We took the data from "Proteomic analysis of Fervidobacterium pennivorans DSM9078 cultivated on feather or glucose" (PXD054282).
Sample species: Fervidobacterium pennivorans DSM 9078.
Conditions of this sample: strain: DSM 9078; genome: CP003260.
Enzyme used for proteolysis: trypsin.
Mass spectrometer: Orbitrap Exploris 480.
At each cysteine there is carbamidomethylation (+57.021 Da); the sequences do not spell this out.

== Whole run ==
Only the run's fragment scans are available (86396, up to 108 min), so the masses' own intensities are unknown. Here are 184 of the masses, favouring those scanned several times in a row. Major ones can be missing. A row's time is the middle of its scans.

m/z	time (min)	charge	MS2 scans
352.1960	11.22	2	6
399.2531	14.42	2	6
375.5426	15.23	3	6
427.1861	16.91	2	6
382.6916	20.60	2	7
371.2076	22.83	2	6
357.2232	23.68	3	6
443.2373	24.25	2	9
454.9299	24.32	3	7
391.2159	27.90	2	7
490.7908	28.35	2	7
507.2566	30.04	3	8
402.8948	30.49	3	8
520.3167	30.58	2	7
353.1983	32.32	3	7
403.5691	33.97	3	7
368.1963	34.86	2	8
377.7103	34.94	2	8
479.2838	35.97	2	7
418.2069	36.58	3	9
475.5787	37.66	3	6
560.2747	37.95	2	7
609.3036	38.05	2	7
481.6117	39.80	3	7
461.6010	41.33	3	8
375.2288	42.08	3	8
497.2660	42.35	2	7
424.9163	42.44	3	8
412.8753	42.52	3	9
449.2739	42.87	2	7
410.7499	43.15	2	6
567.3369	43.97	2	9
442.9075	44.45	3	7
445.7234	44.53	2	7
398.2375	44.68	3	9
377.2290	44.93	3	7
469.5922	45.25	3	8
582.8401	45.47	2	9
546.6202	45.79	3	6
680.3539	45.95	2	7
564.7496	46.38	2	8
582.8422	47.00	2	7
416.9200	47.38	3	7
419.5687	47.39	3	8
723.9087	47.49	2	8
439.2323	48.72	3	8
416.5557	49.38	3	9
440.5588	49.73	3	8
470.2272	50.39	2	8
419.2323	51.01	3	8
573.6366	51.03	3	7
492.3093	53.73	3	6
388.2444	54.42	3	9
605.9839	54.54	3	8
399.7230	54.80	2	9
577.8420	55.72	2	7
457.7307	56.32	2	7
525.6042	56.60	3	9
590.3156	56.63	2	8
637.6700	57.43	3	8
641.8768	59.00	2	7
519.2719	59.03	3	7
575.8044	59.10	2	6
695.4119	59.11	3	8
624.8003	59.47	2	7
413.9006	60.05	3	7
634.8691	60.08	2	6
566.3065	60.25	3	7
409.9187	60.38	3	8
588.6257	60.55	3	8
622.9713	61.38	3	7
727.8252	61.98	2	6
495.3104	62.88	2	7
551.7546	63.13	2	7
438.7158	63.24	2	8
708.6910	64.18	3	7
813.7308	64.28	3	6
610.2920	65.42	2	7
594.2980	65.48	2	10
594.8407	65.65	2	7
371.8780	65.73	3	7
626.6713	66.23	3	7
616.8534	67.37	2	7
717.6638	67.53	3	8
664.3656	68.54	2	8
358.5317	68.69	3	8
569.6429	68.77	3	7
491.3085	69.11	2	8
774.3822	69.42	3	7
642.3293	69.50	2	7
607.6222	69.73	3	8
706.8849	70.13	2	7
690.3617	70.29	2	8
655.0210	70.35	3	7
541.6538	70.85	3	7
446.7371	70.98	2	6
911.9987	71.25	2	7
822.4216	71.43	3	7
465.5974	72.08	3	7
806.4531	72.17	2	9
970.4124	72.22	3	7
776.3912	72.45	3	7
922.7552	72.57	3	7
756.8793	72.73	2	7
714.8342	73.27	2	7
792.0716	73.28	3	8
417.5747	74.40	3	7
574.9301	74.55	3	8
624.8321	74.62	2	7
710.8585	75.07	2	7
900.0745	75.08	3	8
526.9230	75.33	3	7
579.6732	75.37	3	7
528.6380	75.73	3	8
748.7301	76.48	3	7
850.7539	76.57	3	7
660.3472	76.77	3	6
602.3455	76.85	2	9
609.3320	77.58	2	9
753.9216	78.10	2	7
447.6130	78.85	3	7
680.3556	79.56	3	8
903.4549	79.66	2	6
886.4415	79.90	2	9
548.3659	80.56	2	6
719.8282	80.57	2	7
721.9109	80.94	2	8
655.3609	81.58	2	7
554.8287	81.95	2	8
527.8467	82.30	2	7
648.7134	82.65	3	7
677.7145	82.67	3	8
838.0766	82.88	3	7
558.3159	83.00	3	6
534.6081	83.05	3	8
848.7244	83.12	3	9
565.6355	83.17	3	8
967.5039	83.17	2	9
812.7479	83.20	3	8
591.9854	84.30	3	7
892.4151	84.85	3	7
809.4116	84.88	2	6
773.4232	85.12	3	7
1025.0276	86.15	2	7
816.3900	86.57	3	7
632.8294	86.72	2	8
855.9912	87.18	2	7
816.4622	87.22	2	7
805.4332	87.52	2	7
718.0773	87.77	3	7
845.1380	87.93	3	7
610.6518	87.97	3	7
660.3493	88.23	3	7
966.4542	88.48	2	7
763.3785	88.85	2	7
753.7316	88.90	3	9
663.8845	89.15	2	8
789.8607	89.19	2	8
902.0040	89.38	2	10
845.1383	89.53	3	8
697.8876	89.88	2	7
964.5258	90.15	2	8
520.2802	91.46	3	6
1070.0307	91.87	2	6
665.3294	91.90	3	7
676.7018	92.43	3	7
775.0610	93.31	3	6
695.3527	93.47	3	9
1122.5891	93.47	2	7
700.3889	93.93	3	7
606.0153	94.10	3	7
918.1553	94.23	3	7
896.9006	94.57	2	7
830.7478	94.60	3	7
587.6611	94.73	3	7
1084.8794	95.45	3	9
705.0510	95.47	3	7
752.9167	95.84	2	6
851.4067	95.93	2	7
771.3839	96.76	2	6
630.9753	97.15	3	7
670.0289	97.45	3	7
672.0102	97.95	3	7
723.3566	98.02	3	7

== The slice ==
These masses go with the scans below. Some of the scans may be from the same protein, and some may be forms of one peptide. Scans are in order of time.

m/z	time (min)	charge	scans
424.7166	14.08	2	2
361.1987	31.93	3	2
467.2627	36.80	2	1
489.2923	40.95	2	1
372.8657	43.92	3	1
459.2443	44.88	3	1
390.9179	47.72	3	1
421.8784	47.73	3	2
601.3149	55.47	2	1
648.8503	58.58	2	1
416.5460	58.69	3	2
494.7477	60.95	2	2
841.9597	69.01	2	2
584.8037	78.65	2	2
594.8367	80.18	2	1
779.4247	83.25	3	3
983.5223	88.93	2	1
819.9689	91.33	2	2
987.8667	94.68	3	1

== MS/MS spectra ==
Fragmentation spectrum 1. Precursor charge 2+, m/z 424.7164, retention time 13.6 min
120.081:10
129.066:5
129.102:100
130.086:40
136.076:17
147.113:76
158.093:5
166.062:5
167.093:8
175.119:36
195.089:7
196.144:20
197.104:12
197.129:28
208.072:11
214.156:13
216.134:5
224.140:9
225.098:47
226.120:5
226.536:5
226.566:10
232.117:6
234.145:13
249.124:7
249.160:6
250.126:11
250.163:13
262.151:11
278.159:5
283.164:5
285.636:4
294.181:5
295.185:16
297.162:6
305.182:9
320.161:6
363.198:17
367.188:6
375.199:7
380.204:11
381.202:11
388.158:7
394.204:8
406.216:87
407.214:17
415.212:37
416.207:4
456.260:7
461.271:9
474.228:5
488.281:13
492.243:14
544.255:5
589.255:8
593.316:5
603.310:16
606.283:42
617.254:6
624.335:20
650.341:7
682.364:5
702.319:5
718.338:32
Ranking:
* SHYGVASK [99%]
Source protein: Aspartokinase (Ferpe_0314, H9UAB2)
What each peak is: y1-H2O 129.10 | y1-NH3 130.09 | imm Y 136.08 | y1 147.11 | a2 197.10 | y2-H2O 216.13 | b2 225.10 | y2 234.15 | y3 305.18 | YGV internal 320.16 | y7 2+ 381.20 | b3 388.16 | precursor-NH3 2+ 416.21 | y5 461.27 | b5 544.26 | y6 624.34 | b7 702.32
Further peaks fit a co-eluting peptide: REIGHGHLAER (3+), giving y1 175.12 | y3 375.20 | y4 488.28 | b5 593.32 | b6 650.34 | y6 682.36

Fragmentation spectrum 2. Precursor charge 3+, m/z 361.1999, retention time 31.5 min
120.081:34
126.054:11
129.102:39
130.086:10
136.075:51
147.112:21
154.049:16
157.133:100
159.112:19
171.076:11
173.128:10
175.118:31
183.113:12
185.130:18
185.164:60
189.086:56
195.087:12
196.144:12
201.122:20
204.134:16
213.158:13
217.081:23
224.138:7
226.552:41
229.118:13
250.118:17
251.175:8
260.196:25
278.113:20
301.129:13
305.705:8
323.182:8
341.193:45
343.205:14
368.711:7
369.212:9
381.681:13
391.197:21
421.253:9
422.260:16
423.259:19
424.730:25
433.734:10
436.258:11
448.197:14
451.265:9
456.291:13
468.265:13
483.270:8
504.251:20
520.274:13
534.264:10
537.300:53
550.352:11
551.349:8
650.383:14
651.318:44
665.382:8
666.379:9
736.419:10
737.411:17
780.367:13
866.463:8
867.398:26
Ranking:
* KTDNVTYLK [35%]
Source protein: Acyltransferase 3 domain-containing protein (ENT78_01130, A0A7V4KBY8), if the peptide is right
What each peak is: y1-H2O 129.10 | y1-NH3 130.09 | imm Y 136.08 | y1 147.11 | y2 260.20 | y6 2+ 369.21 | y3 423.26 | y6 737.41
Further peaks fit a co-eluting peptide: VLSEFYHGK (3+), giving y2 204.13 | b2 213.16 | y3 341.19 | y4 504.25 | y5 651.32 | y6 780.37 | y7 867.40

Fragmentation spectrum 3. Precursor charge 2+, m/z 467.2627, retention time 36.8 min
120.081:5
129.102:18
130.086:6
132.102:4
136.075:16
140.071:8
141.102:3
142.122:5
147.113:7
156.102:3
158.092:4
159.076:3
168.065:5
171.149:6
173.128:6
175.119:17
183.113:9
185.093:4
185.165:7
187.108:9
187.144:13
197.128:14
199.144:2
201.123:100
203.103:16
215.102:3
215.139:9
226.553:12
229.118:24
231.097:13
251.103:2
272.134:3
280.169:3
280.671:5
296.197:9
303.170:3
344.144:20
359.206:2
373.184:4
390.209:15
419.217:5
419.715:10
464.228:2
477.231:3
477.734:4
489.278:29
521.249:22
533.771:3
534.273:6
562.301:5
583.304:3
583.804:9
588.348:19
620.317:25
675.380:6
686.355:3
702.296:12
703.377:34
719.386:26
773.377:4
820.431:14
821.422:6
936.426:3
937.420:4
Ranking:
* ITVVGTGMR [98%]
Source protein: Aspartokinase (Ferpe_0314, H9UAB2)
What each peak is: y1-NH3 158.09 | y1 175.12 | a2 187.14 | b2-H2O 197.13 | b2 215.14 | b3-H2O 296.20 | y4 464.23 | y5 521.25 | y6 620.32 | y7 719.39 | y8 820.43
Further peaks fit a co-eluting peptide: DLDVVTNR (2+), giving b2 229.12 | b3 344.14 | y3 390.21 | y4 489.28 | y5 588.35 | y6 703.38

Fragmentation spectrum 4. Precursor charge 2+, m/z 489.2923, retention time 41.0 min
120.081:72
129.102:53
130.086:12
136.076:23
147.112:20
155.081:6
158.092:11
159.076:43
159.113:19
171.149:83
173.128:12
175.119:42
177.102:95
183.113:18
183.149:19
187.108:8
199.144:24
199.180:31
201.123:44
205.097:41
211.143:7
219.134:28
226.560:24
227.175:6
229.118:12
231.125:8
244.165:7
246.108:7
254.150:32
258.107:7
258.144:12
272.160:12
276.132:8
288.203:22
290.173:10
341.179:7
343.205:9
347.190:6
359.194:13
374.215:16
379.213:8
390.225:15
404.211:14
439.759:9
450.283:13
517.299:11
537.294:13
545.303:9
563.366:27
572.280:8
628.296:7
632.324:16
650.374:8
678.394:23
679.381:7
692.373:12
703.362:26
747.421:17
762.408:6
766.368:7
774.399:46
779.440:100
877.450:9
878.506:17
Ranking:
* VVTDIFKR [99%]
Source protein: Aspartokinase (Ferpe_0314, H9UAB2)
What each peak is: imm F 120.08 | y1-NH3 158.09 | a2 171.15 | y1 175.12 | b2 199.14 | y6 2+ 390.23 | y7 2+ 439.76 | y3 450.28 | y4 563.37 | y5 678.39 | y6-NH3 762.41 | y6 779.44 | y7 878.51

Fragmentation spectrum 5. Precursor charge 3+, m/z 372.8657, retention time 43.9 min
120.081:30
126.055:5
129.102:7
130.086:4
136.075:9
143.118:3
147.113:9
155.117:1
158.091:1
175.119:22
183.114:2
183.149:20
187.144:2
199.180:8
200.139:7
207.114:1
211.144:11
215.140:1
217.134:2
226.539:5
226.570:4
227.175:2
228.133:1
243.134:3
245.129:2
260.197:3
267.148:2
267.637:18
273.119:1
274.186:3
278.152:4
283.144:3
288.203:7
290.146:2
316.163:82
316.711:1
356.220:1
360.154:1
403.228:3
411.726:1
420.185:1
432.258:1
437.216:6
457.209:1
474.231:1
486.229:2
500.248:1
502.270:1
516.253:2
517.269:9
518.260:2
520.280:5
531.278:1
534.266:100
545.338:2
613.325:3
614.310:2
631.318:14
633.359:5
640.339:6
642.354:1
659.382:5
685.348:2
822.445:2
Ranking:
* FFYNLERK [90%]
Source protein: Uncharacterized protein (Ferpe_1141, H9UCJ9)
What each peak is: imm F 120.08 | y1-H2O 129.10 | y1-NH3 130.09 | imm Y 136.08 | y1 147.11 | a2 267.15 | y6 2+ 411.73 | y3 432.26 | y4 545.34 | y5-NH3 642.35 | y5 659.38 | y6 822.45

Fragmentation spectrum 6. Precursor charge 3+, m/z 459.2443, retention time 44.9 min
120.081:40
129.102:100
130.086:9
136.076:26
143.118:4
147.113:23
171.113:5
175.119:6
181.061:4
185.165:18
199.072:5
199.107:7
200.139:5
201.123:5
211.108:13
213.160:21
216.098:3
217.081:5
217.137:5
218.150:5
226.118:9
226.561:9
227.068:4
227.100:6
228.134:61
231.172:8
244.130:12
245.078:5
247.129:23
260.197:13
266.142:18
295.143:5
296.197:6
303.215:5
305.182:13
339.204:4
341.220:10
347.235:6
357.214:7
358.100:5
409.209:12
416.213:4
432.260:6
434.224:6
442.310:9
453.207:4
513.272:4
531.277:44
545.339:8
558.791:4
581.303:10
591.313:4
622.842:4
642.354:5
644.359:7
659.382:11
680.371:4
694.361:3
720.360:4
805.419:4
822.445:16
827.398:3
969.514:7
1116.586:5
Against scan 5, the neutral mass is about 259.14 Da heavier. Shared peaks include that scan's y1, y3, y4, y5 and y6.
Ranking:
* MKFFYNLERK [99%]
Source protein: Uncharacterized protein (Ferpe_1141, H9UCJ9)
What each peak is: imm F 120.08 | y1-H2O 129.10 | y1-NH3 130.09 | imm Y 136.08 | y1 147.11 | y2 303.22 | y3 432.26 | y4 545.34 | y8 2+ 558.79 | y9 2+ 622.84 | y5-NH3 642.35 | y5 659.38 | y6-NH3 805.42 | y6 822.45 | y7 969.51 | y8 1116.59
Further peaks fit a co-eluting peptide: EDMLDKIPEGTK (3+), giving b2 245.08 | y3 305.18 | y4 434.22 | y5 531.28 | y6 644.36

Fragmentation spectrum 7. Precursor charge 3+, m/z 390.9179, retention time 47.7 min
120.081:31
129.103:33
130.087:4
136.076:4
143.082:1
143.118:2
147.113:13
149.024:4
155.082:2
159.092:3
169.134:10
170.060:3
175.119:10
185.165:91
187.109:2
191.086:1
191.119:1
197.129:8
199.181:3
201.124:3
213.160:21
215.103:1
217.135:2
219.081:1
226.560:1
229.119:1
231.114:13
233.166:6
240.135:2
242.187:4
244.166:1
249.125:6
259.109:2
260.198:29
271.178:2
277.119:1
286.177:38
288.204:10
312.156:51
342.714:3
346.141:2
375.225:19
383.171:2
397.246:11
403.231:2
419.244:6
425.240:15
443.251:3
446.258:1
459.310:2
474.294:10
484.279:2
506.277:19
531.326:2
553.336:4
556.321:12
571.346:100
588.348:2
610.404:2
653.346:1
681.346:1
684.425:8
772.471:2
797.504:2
Ranking:
* LDITKLLGGLK [40%]
Source protein: a variant or close relative of Uncharacterized protein (Ferpe_1141, H9UCJ9), if the peptide is right
What each peak is: y1-H2O 129.10 | y1-NH3 130.09 | y1 147.11 | a2 201.12 | b2 229.12 | y2-H2O 242.19 | y5 2+ 244.17 | y2 260.20 | b5 2+ 286.18 | b4-H2O 425.24 | b4 443.25 | b5-H2O 553.34 | b5 571.35 | b6 684.43

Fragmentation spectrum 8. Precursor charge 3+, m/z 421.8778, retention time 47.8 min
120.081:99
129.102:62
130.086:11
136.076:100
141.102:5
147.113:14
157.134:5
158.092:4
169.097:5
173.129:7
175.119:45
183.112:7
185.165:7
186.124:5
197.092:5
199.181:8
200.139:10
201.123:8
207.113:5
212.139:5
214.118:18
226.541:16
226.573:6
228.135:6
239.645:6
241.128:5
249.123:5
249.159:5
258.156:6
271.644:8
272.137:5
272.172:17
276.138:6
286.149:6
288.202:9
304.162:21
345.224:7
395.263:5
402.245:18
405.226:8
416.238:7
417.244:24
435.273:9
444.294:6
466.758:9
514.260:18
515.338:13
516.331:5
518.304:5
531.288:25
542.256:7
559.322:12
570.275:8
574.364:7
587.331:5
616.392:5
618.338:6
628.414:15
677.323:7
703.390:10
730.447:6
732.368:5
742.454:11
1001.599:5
Ranking:
* M[Oxidation]KFFYNLER [99%]
Source protein: Uncharacterized protein (Ferpe_1141, H9UCJ9)
What each peak is: imm F 120.08 | imm Y 136.08 | y1-NH3 158.09 | y1 175.12 | NL-CO internal 200.14 | b2-CH4SO 212.14 | NL internal 228.14 | b2 276.14 | y2-H2O 286.15 | y2 304.16 | y3 417.24 | y4-NH3 514.26 | y4 531.29 | b4 570.28 | y5-NH3 677.32

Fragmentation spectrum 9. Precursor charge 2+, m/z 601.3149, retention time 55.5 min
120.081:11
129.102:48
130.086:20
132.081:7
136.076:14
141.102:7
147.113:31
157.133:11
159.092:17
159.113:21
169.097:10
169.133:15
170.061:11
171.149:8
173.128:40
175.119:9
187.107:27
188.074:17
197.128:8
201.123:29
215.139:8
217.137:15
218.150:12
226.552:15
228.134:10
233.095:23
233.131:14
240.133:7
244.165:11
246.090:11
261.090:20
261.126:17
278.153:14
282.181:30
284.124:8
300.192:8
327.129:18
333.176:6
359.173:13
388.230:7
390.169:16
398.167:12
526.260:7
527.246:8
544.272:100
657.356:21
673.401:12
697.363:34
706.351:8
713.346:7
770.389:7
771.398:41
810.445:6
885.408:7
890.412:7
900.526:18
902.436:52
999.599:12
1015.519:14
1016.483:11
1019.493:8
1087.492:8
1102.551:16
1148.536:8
Ranking:
* VSIMNLPNDAK [99%]
Source protein: Aspartokinase (Ferpe_0314, H9UAB2)
What each peak is: y1-H2O 129.10 | y1-NH3 130.09 | y1 147.11 | a2 159.11 | b2-H2O 169.10 | b2 187.11 | y2-NH3 201.12 | y2 218.15 | NL internal 228.13 | MN internal 246.09 | b3-H2O 282.18 | b3 300.19 | PND internal 327.13 | y3 333.18 | IMN internal 359.17 | PNDA internal 398.17 | y5-H2O 526.26 | y5-NH3 527.25 | y5 544.27 | y6 657.36 | y7 771.40 | y8-NH3 885.41 | y8 902.44 | y9 1015.52 | y10 1102.55

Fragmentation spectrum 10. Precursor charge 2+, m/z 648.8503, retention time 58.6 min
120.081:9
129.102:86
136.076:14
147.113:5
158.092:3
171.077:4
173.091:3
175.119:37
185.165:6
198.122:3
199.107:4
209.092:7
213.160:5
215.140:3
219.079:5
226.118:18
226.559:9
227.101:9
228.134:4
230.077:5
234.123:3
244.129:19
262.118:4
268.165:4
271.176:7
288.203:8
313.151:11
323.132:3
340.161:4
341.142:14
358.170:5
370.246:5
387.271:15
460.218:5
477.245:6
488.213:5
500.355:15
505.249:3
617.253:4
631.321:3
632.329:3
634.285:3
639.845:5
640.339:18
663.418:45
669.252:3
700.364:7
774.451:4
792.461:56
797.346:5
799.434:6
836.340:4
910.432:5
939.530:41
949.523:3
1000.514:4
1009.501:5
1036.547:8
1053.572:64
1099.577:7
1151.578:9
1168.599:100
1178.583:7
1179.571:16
Ranking:
* KDNFEYIVLR [99%]
Source protein: Uncharacterized protein (Ferpe_1141, H9UCJ9)
What each peak is: imm F 120.08 | imm Y 136.08 | y1-NH3 158.09 | y1 175.12 | IV-CO internal 185.17 | IV internal 213.16 | b2-H2O 226.12 | b2-NH3 227.10 | DN internal 230.08 | NF-CO internal 234.12 | b2 244.13 | NF internal 262.12 | y2-NH3 271.18 | y2 288.20 | b3-H2O 340.16 | b3-NH3 341.14 | b3 358.17 | y3-NH3 370.25 | y3 387.27 | b4-NH3 488.21 | y4 500.36 | b5-NH3 617.25 | b5 634.29 | precursor-H2O 2+ 639.85 | precursor-NH3 2+ 640.34 | y5 663.42 | y6-H2O 774.45 | y6 792.46 | b6 797.35 | b7 910.43 | y7 939.53 | b8 1009.50 | y8-NH3 1036.55 | y8 1053.57 | y9-NH3 1151.58 | y9 1168.60

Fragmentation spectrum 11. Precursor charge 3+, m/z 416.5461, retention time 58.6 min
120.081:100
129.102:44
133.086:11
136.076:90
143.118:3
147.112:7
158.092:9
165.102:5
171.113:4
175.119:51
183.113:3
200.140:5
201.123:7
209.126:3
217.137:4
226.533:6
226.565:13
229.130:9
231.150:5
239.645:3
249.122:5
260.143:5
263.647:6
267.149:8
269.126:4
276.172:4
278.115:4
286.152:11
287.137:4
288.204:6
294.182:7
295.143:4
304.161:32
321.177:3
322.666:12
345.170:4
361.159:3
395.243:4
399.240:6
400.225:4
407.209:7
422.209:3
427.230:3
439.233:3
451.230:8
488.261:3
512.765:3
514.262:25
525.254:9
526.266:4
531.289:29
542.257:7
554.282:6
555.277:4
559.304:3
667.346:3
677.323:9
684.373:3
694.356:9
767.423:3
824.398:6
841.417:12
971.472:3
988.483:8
Compared with scan 8, this peptide measures about 16.00 Da lighter. Shared peaks include that scan's y1, y2 and y4. Shifted by that mass: scan 8's b2 to 260.14, b4 to 554.28.
Ranking:
* MKFFYNLER [99%]
Source protein: Uncharacterized protein (Ferpe_1141, H9UCJ9)
What each peak is: imm F 120.08 | imm Y 136.08 | y1-NH3 158.09 | y1 175.12 | y3 2+ 209.13 | b2 260.14 | FF-CO internal 267.15 | b4-NH3 2+ 269.13 | KF internal 276.17 | YN internal 278.12 | y2-H2O 286.15 | y2-NH3 287.14 | FF internal 295.14 | y2 304.16 | y3-H2O 399.24 | b3 407.21 | y4-NH3 514.26 | y4 531.29 | b4 554.28 | y5-NH3 677.32 | y5 694.36 | y6-NH3 824.40 | y6 841.42 | y7-NH3 971.47 | y7 988.48

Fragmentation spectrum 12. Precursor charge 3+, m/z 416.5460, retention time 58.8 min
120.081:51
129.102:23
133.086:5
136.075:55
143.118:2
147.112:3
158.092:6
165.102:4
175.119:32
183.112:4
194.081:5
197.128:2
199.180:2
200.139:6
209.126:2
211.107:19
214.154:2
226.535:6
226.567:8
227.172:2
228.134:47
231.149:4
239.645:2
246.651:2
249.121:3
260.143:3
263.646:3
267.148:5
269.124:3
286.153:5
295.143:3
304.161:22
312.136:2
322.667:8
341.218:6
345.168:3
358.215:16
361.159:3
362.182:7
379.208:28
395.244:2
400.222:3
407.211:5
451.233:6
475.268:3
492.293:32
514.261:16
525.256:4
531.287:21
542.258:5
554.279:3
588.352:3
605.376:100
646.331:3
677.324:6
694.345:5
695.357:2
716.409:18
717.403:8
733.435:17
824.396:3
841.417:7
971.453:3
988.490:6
Same precursor as scan 11 and at about the same time. The peaks in common include that scan's b4, y1, y2, y3 2+, y4, y5, y6 and y7.
Ranking:
* MKFFYNLER [99%]
Source protein: Uncharacterized protein (Ferpe_1141, H9UCJ9)
What each peak is: imm F 120.08 | imm Y 136.08 | y1-NH3 158.09 | y1 175.12 | y3 2+ 209.13 | b2 260.14 | y2-H2O 286.15 | y2 304.16 | y3-NH3 400.22 | b3 407.21 | y4-NH3 514.26 | y4 531.29 | b4 554.28 | y5-NH3 677.32 | y5 694.35 | y6-NH3 824.40 | y6 841.42 | y7-NH3 971.45 | y7 988.49
Further peaks fit a co-eluting peptide: VQLIGFR (2+), giving b2 228.13 | b3 341.22 | y3 379.21 | y4 492.29 | y5 605.38 | y6 733.44

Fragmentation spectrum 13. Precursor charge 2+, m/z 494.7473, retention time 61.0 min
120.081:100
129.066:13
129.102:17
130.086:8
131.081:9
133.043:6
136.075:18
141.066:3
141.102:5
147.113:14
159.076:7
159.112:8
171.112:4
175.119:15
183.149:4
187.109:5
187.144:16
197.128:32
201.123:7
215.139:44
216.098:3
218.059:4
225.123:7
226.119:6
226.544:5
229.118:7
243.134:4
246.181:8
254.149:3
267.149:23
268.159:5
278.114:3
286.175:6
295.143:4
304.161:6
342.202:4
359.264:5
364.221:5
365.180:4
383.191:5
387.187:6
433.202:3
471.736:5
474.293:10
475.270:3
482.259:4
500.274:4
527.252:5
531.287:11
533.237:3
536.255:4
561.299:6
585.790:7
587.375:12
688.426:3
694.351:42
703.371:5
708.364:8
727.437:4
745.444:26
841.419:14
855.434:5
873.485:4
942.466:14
Relative to scan 5, this peptide measures about 128.10 Da lighter. Moved by the same mass: that scan's y3 to 304.16 (y2 here), y5 to 531.29 (y4 here), y6 to 694.35 (y5 here).
Ranking:
* FFYNLER [98%]
Source protein: Uncharacterized protein (Ferpe_1141, H9UCJ9)
What each peak is: imm F 120.08 | imm Y 136.08 | y1 175.12 | a2 267.15 | b2 295.14 | y2 304.16 | y4 531.29 | y5 694.35 | y6 841.42
Further peaks fit a co-eluting peptide: EIGTLDLVK (2+), giving y1 147.11 | b2 243.13 | y2 246.18 | y3 359.26 | y4 474.29 | y5 587.38 | y6 688.43 | y7 745.44

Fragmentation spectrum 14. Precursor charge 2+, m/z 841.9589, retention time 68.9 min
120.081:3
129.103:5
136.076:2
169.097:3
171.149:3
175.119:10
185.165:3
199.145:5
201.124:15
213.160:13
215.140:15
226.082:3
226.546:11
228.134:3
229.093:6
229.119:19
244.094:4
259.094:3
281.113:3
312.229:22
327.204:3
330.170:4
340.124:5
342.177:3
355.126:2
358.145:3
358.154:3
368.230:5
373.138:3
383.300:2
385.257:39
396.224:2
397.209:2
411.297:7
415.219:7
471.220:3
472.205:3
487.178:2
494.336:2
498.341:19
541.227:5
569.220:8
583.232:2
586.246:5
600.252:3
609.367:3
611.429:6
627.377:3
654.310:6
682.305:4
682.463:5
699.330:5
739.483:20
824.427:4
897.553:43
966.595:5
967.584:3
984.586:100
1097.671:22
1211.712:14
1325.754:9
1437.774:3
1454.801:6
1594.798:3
Ranking:
* VEENNLSGTGAILPIR [99%]
Source protein: Uncharacterized protein (Ferpe_1141, H9UCJ9)
What each peak is: y1 175.12 | a2 201.12 | EN-H2O internal 226.08 | NL internal 228.13 | NN internal 229.09 | b2 229.12 | EN internal 244.09 | EE internal 259.09 | a3 330.17 | NNL internal 342.18 | EEN-H2O internal 355.13 | y3-NH3 368.23 | EEN internal 373.14 | y3 385.26 | ENNL internal 471.22 | b4 472.21 | EENN internal 487.18 | y4 498.34 | b5-NH3 569.22 | b5 586.25 | y5 611.43 | b6-NH3 682.31 | y6 682.46 | b6 699.33 | y7 739.48 | y9 897.55 | y10 984.59 | y11 1097.67 | y12 1211.71 | y13 1325.75 | y14-NH3 1437.77 | y14 1454.80

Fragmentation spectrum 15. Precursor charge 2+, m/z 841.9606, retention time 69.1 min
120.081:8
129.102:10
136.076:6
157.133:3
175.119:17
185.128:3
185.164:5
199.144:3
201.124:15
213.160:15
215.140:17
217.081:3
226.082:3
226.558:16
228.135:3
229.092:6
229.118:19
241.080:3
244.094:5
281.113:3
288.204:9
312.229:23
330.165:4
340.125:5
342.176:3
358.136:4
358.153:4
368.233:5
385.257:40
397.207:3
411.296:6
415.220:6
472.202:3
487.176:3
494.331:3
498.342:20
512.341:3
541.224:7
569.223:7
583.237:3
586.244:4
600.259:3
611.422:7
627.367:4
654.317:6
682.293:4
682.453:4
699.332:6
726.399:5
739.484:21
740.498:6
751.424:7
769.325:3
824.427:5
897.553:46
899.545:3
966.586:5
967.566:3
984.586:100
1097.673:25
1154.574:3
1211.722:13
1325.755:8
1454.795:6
Same precursor as scan 14 and at about the same time. The peaks in common include scan 14's y6, y7, y9, y10, y11, y12, y13 and y14.
Ranking:
* VEENNLSGTGAILPIR [99%]
Source protein: Uncharacterized protein (Ferpe_1141, H9UCJ9)
What each peak is: AI-CO internal 157.13 | y1 175.12 | AI internal 185.13 | a2 201.12 | EN-H2O internal 226.08 | NL internal 228.14 | NN internal 229.09 | b2 229.12 | EN internal 244.09 | y2 288.20 | a3 330.17 | ENN-H2O internal 340.13 | NNL internal 342.18 | ENN internal 358.14 | y3-NH3 368.23 | y3 385.26 | b4 472.20 | EENN internal 487.18 | y4 498.34 | b5-NH3 569.22 | b5 586.24 | y5 611.42 | y6 682.45 | b6 699.33 | y7 739.48 | b7-NH3 769.33 | y9 897.55 | y10-H2O 966.59 | y10-NH3 967.57 | y10 984.59 | y11 1097.67 | y12 1211.72 | y13 1325.76 | y14 1454.80

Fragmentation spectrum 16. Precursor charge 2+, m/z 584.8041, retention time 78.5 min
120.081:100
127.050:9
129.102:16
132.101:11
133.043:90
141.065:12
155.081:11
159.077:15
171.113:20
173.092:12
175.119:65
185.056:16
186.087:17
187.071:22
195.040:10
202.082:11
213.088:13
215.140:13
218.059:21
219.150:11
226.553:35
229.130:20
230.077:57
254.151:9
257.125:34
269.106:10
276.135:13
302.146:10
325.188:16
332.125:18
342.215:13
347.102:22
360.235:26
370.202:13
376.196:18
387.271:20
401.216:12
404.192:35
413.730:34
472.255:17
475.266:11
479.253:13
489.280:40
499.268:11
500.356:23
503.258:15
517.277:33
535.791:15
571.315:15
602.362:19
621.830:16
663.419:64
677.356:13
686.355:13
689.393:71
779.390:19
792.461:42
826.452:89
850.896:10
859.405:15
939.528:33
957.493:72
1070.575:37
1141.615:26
Compared with scan 10, the neutral mass is about 128.09 Da lighter. The peaks in common include that scan's y1, y3, y4, y5, y6 and y7. Shifted by that mass: scan 10's b3 to 230.08 (b2 here).
Ranking:
* DNFEYIVLR [99%]
Source protein: Uncharacterized protein (Ferpe_1141, H9UCJ9)
What each peak is: imm F 120.08 | y1 175.12 | a2 202.08 | b2 230.08 | y3 387.27 | y4 500.36 | y5 663.42 | y6 792.46 | y7 939.53

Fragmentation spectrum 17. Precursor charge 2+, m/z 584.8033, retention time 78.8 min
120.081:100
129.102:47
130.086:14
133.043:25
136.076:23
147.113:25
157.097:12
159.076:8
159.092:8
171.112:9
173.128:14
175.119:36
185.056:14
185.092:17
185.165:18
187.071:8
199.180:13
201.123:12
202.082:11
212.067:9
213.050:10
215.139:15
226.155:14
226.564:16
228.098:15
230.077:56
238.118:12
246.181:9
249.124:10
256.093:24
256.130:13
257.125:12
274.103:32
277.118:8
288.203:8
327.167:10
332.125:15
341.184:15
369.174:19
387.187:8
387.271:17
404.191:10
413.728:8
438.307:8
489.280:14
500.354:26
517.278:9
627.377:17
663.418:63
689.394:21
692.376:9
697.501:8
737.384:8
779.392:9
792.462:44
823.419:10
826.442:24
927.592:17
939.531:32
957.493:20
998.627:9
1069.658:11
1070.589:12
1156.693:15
The same precursor as scan 16 and at about the same time. Shared peaks include scan 16's b2, y1, y3, y4, y5, y6 and y7.
Ranking:
* DNFEYIVLR [99%]
Source protein: Uncharacterized protein (Ferpe_1141, H9UCJ9)
What each peak is: imm F 120.08 | imm Y 136.08 | y1 175.12 | a2 202.08 | b2-H2O 212.07 | b2-NH3 213.05 | b2 230.08 | y2 288.20 | y3 387.27 | y4 500.35 | y5 663.42 | y6 792.46 | y7 939.53
Further peaks fit a co-eluting peptide: DGTLIPSAATEIPKLVK (3+), giving y1 147.11 | y2 246.18 | b3 274.10 | b4 387.19 | y6 697.50 | y8 927.59 | y9 998.63 | y10 1069.66 | y11 1156.69

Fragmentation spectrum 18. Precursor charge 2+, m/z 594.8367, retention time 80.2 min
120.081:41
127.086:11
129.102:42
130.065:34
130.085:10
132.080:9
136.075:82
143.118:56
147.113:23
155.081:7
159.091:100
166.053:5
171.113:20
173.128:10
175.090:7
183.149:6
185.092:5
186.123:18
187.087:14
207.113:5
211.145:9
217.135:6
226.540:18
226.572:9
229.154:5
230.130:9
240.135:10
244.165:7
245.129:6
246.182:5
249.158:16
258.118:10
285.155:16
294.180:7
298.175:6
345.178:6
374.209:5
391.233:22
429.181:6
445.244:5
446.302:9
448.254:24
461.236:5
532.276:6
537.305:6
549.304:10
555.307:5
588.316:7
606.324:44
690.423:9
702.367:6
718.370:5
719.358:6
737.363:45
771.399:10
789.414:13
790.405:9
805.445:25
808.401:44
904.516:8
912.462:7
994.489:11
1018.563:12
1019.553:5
Ranking:
* GINVDMISLVK [99%]
Source protein: Aspartokinase (Ferpe_0314, H9UAB2)
What each peak is: y1-H2O 129.10 | y1-NH3 130.09 | a2 143.12 | y1 147.11 | b2 171.11 | y2-NH3 229.15 | y2 246.18 | b3 285.16 | y4 446.30 | y6 690.42 | y7 805.45 | y8 904.52 | y9 1018.56
Further peaks fit a co-eluting peptide: EKSPLYAWAMGTGPFK (3+), giving y2 294.18 | b3 345.18 | y3 391.23 | y4 448.25 | y5 549.30 | y6 606.32 | y7 737.36 | b7 789.41 | y8 808.40

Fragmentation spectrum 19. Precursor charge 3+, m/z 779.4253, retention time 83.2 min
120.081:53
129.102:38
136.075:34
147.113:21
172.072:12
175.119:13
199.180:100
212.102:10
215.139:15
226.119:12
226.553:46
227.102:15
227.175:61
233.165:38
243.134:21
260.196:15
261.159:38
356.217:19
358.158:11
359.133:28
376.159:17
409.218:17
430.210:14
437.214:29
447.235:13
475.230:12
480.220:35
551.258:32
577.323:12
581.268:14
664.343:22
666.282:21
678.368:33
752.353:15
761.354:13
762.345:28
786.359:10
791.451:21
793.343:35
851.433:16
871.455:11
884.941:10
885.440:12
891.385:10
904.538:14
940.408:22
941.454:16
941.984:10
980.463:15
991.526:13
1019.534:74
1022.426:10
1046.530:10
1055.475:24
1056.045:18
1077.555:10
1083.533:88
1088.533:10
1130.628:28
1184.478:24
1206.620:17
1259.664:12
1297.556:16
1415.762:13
Ranking:
* LLEVLSEHGVEPELITTSEIK [99%]
Source protein: Aspartokinase (Ferpe_0314, H9UAB2)
What each peak is: y1-H2O 129.10 | y1 147.11 | a2 199.18 | b2 227.18 | y2 260.20 | b3 356.22 | y5 577.32 | y6 678.37 | y7 791.45 | b16-H2O 2+ 871.46 | y16 2+ 884.94 | y16 2+ isotope 885.44 | y8 904.54 | y19-H2O 2+ 1046.53 | y10 1130.63 | b11 1206.62 | y11 1259.66 | y13 1415.76
Further peaks fit a co-eluting peptide: GNFGVPTVFVSM[Oxidation]MR (2+), giving b2 172.07 | y1 175.12 | b4 376.16 | b5 475.23 | y6 786.36 | y9 1083.53

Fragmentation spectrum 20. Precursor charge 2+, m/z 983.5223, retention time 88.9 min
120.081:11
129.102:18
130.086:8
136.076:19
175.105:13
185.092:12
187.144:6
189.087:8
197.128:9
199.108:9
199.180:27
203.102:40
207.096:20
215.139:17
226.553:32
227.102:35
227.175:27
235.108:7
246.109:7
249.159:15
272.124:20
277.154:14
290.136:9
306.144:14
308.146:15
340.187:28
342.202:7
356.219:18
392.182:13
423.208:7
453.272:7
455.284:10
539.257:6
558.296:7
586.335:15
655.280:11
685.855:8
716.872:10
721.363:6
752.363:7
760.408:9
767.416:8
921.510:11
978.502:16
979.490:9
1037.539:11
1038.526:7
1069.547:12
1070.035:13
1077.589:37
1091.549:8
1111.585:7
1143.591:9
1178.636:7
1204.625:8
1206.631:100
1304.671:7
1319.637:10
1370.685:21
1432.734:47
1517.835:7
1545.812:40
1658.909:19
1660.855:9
Compared with scan 19, the neutral mass is about 370.22 Da lighter. Shared peaks include that scan's b2, b3 and b11. Shifted by that mass: scan 19's y5 to 207.10 (y2 here), y6 to 308.15 (y3 here), y10 to 760.41 (y7 here).
Ranking:
* LLEVLSEHGVEPELITTS [99%]
Source protein: Aspartokinase (Ferpe_0314, H9UAB2)
What each peak is: TT-H2O internal 185.09 | IT-CO internal 187.14 | y2-H2O 189.09 | IT-H2O internal 197.13 | EP-CO internal 199.11 | a2 199.18 | TT internal 203.10 | y2 207.10 | IT internal 215.14 | EP internal 227.10 | b2 227.18 | y3-H2O 290.14 | y3 308.15 | PEL internal 340.19 | LEV internal 342.20 | b3 356.22 | PELI internal 453.27 | b4 455.28 | b13 2+ 716.87 | y7 760.41 | b8 921.51 | b10 1077.59 | a11 1178.64 | b11 1206.63 | b13 1432.73 | b14 1545.81 | b15 1658.91

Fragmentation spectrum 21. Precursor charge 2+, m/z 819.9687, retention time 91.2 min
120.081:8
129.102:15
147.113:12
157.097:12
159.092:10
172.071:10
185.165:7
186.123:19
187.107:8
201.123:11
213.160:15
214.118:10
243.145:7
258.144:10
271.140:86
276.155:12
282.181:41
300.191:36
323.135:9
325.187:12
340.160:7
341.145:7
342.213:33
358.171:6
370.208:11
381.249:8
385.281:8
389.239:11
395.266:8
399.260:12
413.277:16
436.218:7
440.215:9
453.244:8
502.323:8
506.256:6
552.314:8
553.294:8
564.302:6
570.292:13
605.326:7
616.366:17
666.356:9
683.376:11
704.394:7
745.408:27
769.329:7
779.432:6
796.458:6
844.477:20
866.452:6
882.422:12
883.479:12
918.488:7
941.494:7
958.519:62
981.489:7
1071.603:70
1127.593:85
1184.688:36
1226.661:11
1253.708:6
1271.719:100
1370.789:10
Ranking:
* ISVLVPENVAEELVK [90%]
Source protein: Aspartokinase (Ferpe_0314, H9UAB2)
What each peak is: y1-H2O 129.10 | y1 147.11 | b2 201.12 | b3-H2O 282.18 | b3 300.19 | PEN-H2O internal 323.14 | PEN internal 341.15 | a4 385.28 | b4-H2O 395.27 | SVLV internal 399.26 | b4 413.28 | VPEN internal 440.22 | y10 2+ 564.30 | y11-NH3 2+ 605.33 | y8-H2O 883.48 | y10 1127.59 | y11 1226.66
Further peaks fit a co-eluting peptide: VGNVSLLNVENLIEK (2+), giving b2 157.10 | b3 271.14 | y2 276.16 | b4 370.21 | y3 389.24 | y4 502.32 | y5 616.37 | y6 745.41 | y7 844.48 | y8 958.52 | y9 1071.60 | y10 1184.69 | y11 1271.72 | y12 1370.79

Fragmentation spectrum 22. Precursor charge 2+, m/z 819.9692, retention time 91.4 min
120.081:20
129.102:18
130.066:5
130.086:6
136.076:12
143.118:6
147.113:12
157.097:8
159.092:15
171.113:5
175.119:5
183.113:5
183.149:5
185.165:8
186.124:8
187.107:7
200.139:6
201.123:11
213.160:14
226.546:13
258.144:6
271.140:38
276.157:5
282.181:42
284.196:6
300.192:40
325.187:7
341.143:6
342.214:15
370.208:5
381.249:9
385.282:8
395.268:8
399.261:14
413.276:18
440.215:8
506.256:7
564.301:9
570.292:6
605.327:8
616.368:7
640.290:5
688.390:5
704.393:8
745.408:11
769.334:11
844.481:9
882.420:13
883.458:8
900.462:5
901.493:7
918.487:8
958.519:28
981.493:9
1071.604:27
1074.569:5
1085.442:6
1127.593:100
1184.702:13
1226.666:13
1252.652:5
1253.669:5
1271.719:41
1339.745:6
Same precursor as scan 21 and at about the same time. Recurring here: that scan's b2, b3, b4, y1, y10, y10 2+ and y11.
Ranking:
* ISVLVPENVAEELVK [99%]
Source protein: Aspartokinase (Ferpe_0314, H9UAB2)
What each peak is: y1-H2O 129.10 | y1-NH3 130.09 | y1 147.11 | b2-H2O 183.11 | b2 201.12 | b3-H2O 282.18 | b3 300.19 | PEN internal 341.14 | a4 385.28 | b4-H2O 395.27 | SVLV internal 399.26 | b4 413.28 | VPEN internal 440.22 | y10 2+ 564.30 | y11-NH3 2+ 605.33 | PENVAE internal 640.29 | y6 688.39 | y8 901.49 | y10 1127.59 | y11 1226.67 | y12 1339.75
Further peaks fit a co-eluting peptide: VGNVSLLNVENLIEK (2+), giving b2 157.10 | b3 271.14 | y2 276.16 | b4 370.21 | y5 616.37 | y6 745.41 | y7 844.48 | y8 958.52 | y9 1071.60 | y11 1271.72

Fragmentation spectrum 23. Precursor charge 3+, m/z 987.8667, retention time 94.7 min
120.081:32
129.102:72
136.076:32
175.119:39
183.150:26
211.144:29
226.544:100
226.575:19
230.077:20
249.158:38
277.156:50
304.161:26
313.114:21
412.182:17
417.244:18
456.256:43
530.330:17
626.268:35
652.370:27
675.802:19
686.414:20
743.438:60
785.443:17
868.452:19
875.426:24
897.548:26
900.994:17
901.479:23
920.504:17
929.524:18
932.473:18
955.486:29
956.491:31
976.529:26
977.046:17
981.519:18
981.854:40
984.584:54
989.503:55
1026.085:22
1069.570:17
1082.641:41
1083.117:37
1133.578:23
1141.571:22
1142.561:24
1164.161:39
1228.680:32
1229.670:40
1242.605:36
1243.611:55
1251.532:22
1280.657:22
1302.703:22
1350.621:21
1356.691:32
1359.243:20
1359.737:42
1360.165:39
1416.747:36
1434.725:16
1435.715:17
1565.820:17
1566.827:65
Ranking:
* KDNFEYIVLRVEENNLSGTGAILPIR isolated at M+1 [90%]
Source protein: Uncharacterized protein (Ferpe_1141, H9UCJ9)
What each peak is: imm F 120.08 | imm Y 136.08 | y1 175.12 | y9 897.55 | b15 2+ 932.47 | precursor-H2O 3+ 981.52 | precursor-NH3 3+ 981.85 | y10 984.58 | y19 2+ 1026.09 | y20 2+ 1082.64 | y21 2+ 1164.16 | y22 2+ 1228.68 | y24 2+ 1359.24 | b11-H2O 1359.74 | y25 2+ 1416.75 | y15-H2O 1565.82 | y15-NH3 1566.83

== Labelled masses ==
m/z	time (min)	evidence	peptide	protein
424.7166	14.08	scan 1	SHYGVASK	Aspartokinase (H9UAB2)
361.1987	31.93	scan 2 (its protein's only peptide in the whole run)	KTDNVTYLK (only a guess)	Acyltransferase 3 domain-containing protein (A0A7V4KBY8), if the peptide is right (rests on one peptide)
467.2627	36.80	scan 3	ITVVGTGMR	Aspartokinase (H9UAB2)
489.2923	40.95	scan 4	VVTDIFKR	Aspartokinase (H9UAB2)
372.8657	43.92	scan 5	FFYNLERK	Uncharacterized protein (H9UCJ9)
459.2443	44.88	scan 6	MKFFYNLERK	Uncharacterized protein (H9UCJ9)
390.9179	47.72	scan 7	LDITKLLGGLK (only a guess)	a variant or close relative of Uncharacterized protein (H9UCJ9), if the peptide is right
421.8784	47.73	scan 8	M[Oxidation]KFFYNLER	Uncharacterized protein (H9UCJ9)
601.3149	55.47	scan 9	VSIMNLPNDAK	Aspartokinase (H9UAB2)
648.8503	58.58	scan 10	KDNFEYIVLR	Uncharacterized protein (H9UCJ9)
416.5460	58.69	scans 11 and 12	MKFFYNLER	Uncharacterized protein (H9UCJ9)
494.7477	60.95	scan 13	FFYNLER	Uncharacterized protein (H9UCJ9)
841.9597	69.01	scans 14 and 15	VEENNLSGTGAILPIR	Uncharacterized protein (H9UCJ9)
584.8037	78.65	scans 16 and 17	DNFEYIVLR	Uncharacterized protein (H9UCJ9)
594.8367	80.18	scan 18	GINVDMISLVK	Aspartokinase (H9UAB2)
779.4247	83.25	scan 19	LLEVLSEHGVEPELITTSEIK	Aspartokinase (H9UAB2)
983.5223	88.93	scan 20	LLEVLSEHGVEPELITTS	Aspartokinase (H9UAB2)
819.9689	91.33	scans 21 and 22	ISVLVPENVAEELVK	Aspartokinase (H9UAB2)
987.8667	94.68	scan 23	KDNFEYIVLRVEENNLSGTGAILPIR isolated at M+1	Uncharacterized protein (H9UCJ9)

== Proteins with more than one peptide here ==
- Scans 1, 3, 4, 9, 18, 19, 20, 21 and 22: 8 peptides of Aspartokinase (Ferpe_0314, H9UAB2). These scans cover residues 271-289, 294-304 and 347-399 of its 407 residues.
- Scans 5, 6, 8, 10, 11, 12, 13, 14, 15, 16, 17 and 23: 8 peptides of Uncharacterized protein (Ferpe_1141, H9UCJ9). These scans cover residues 1-35 of its 177 residues. Scan 7 may belong here too.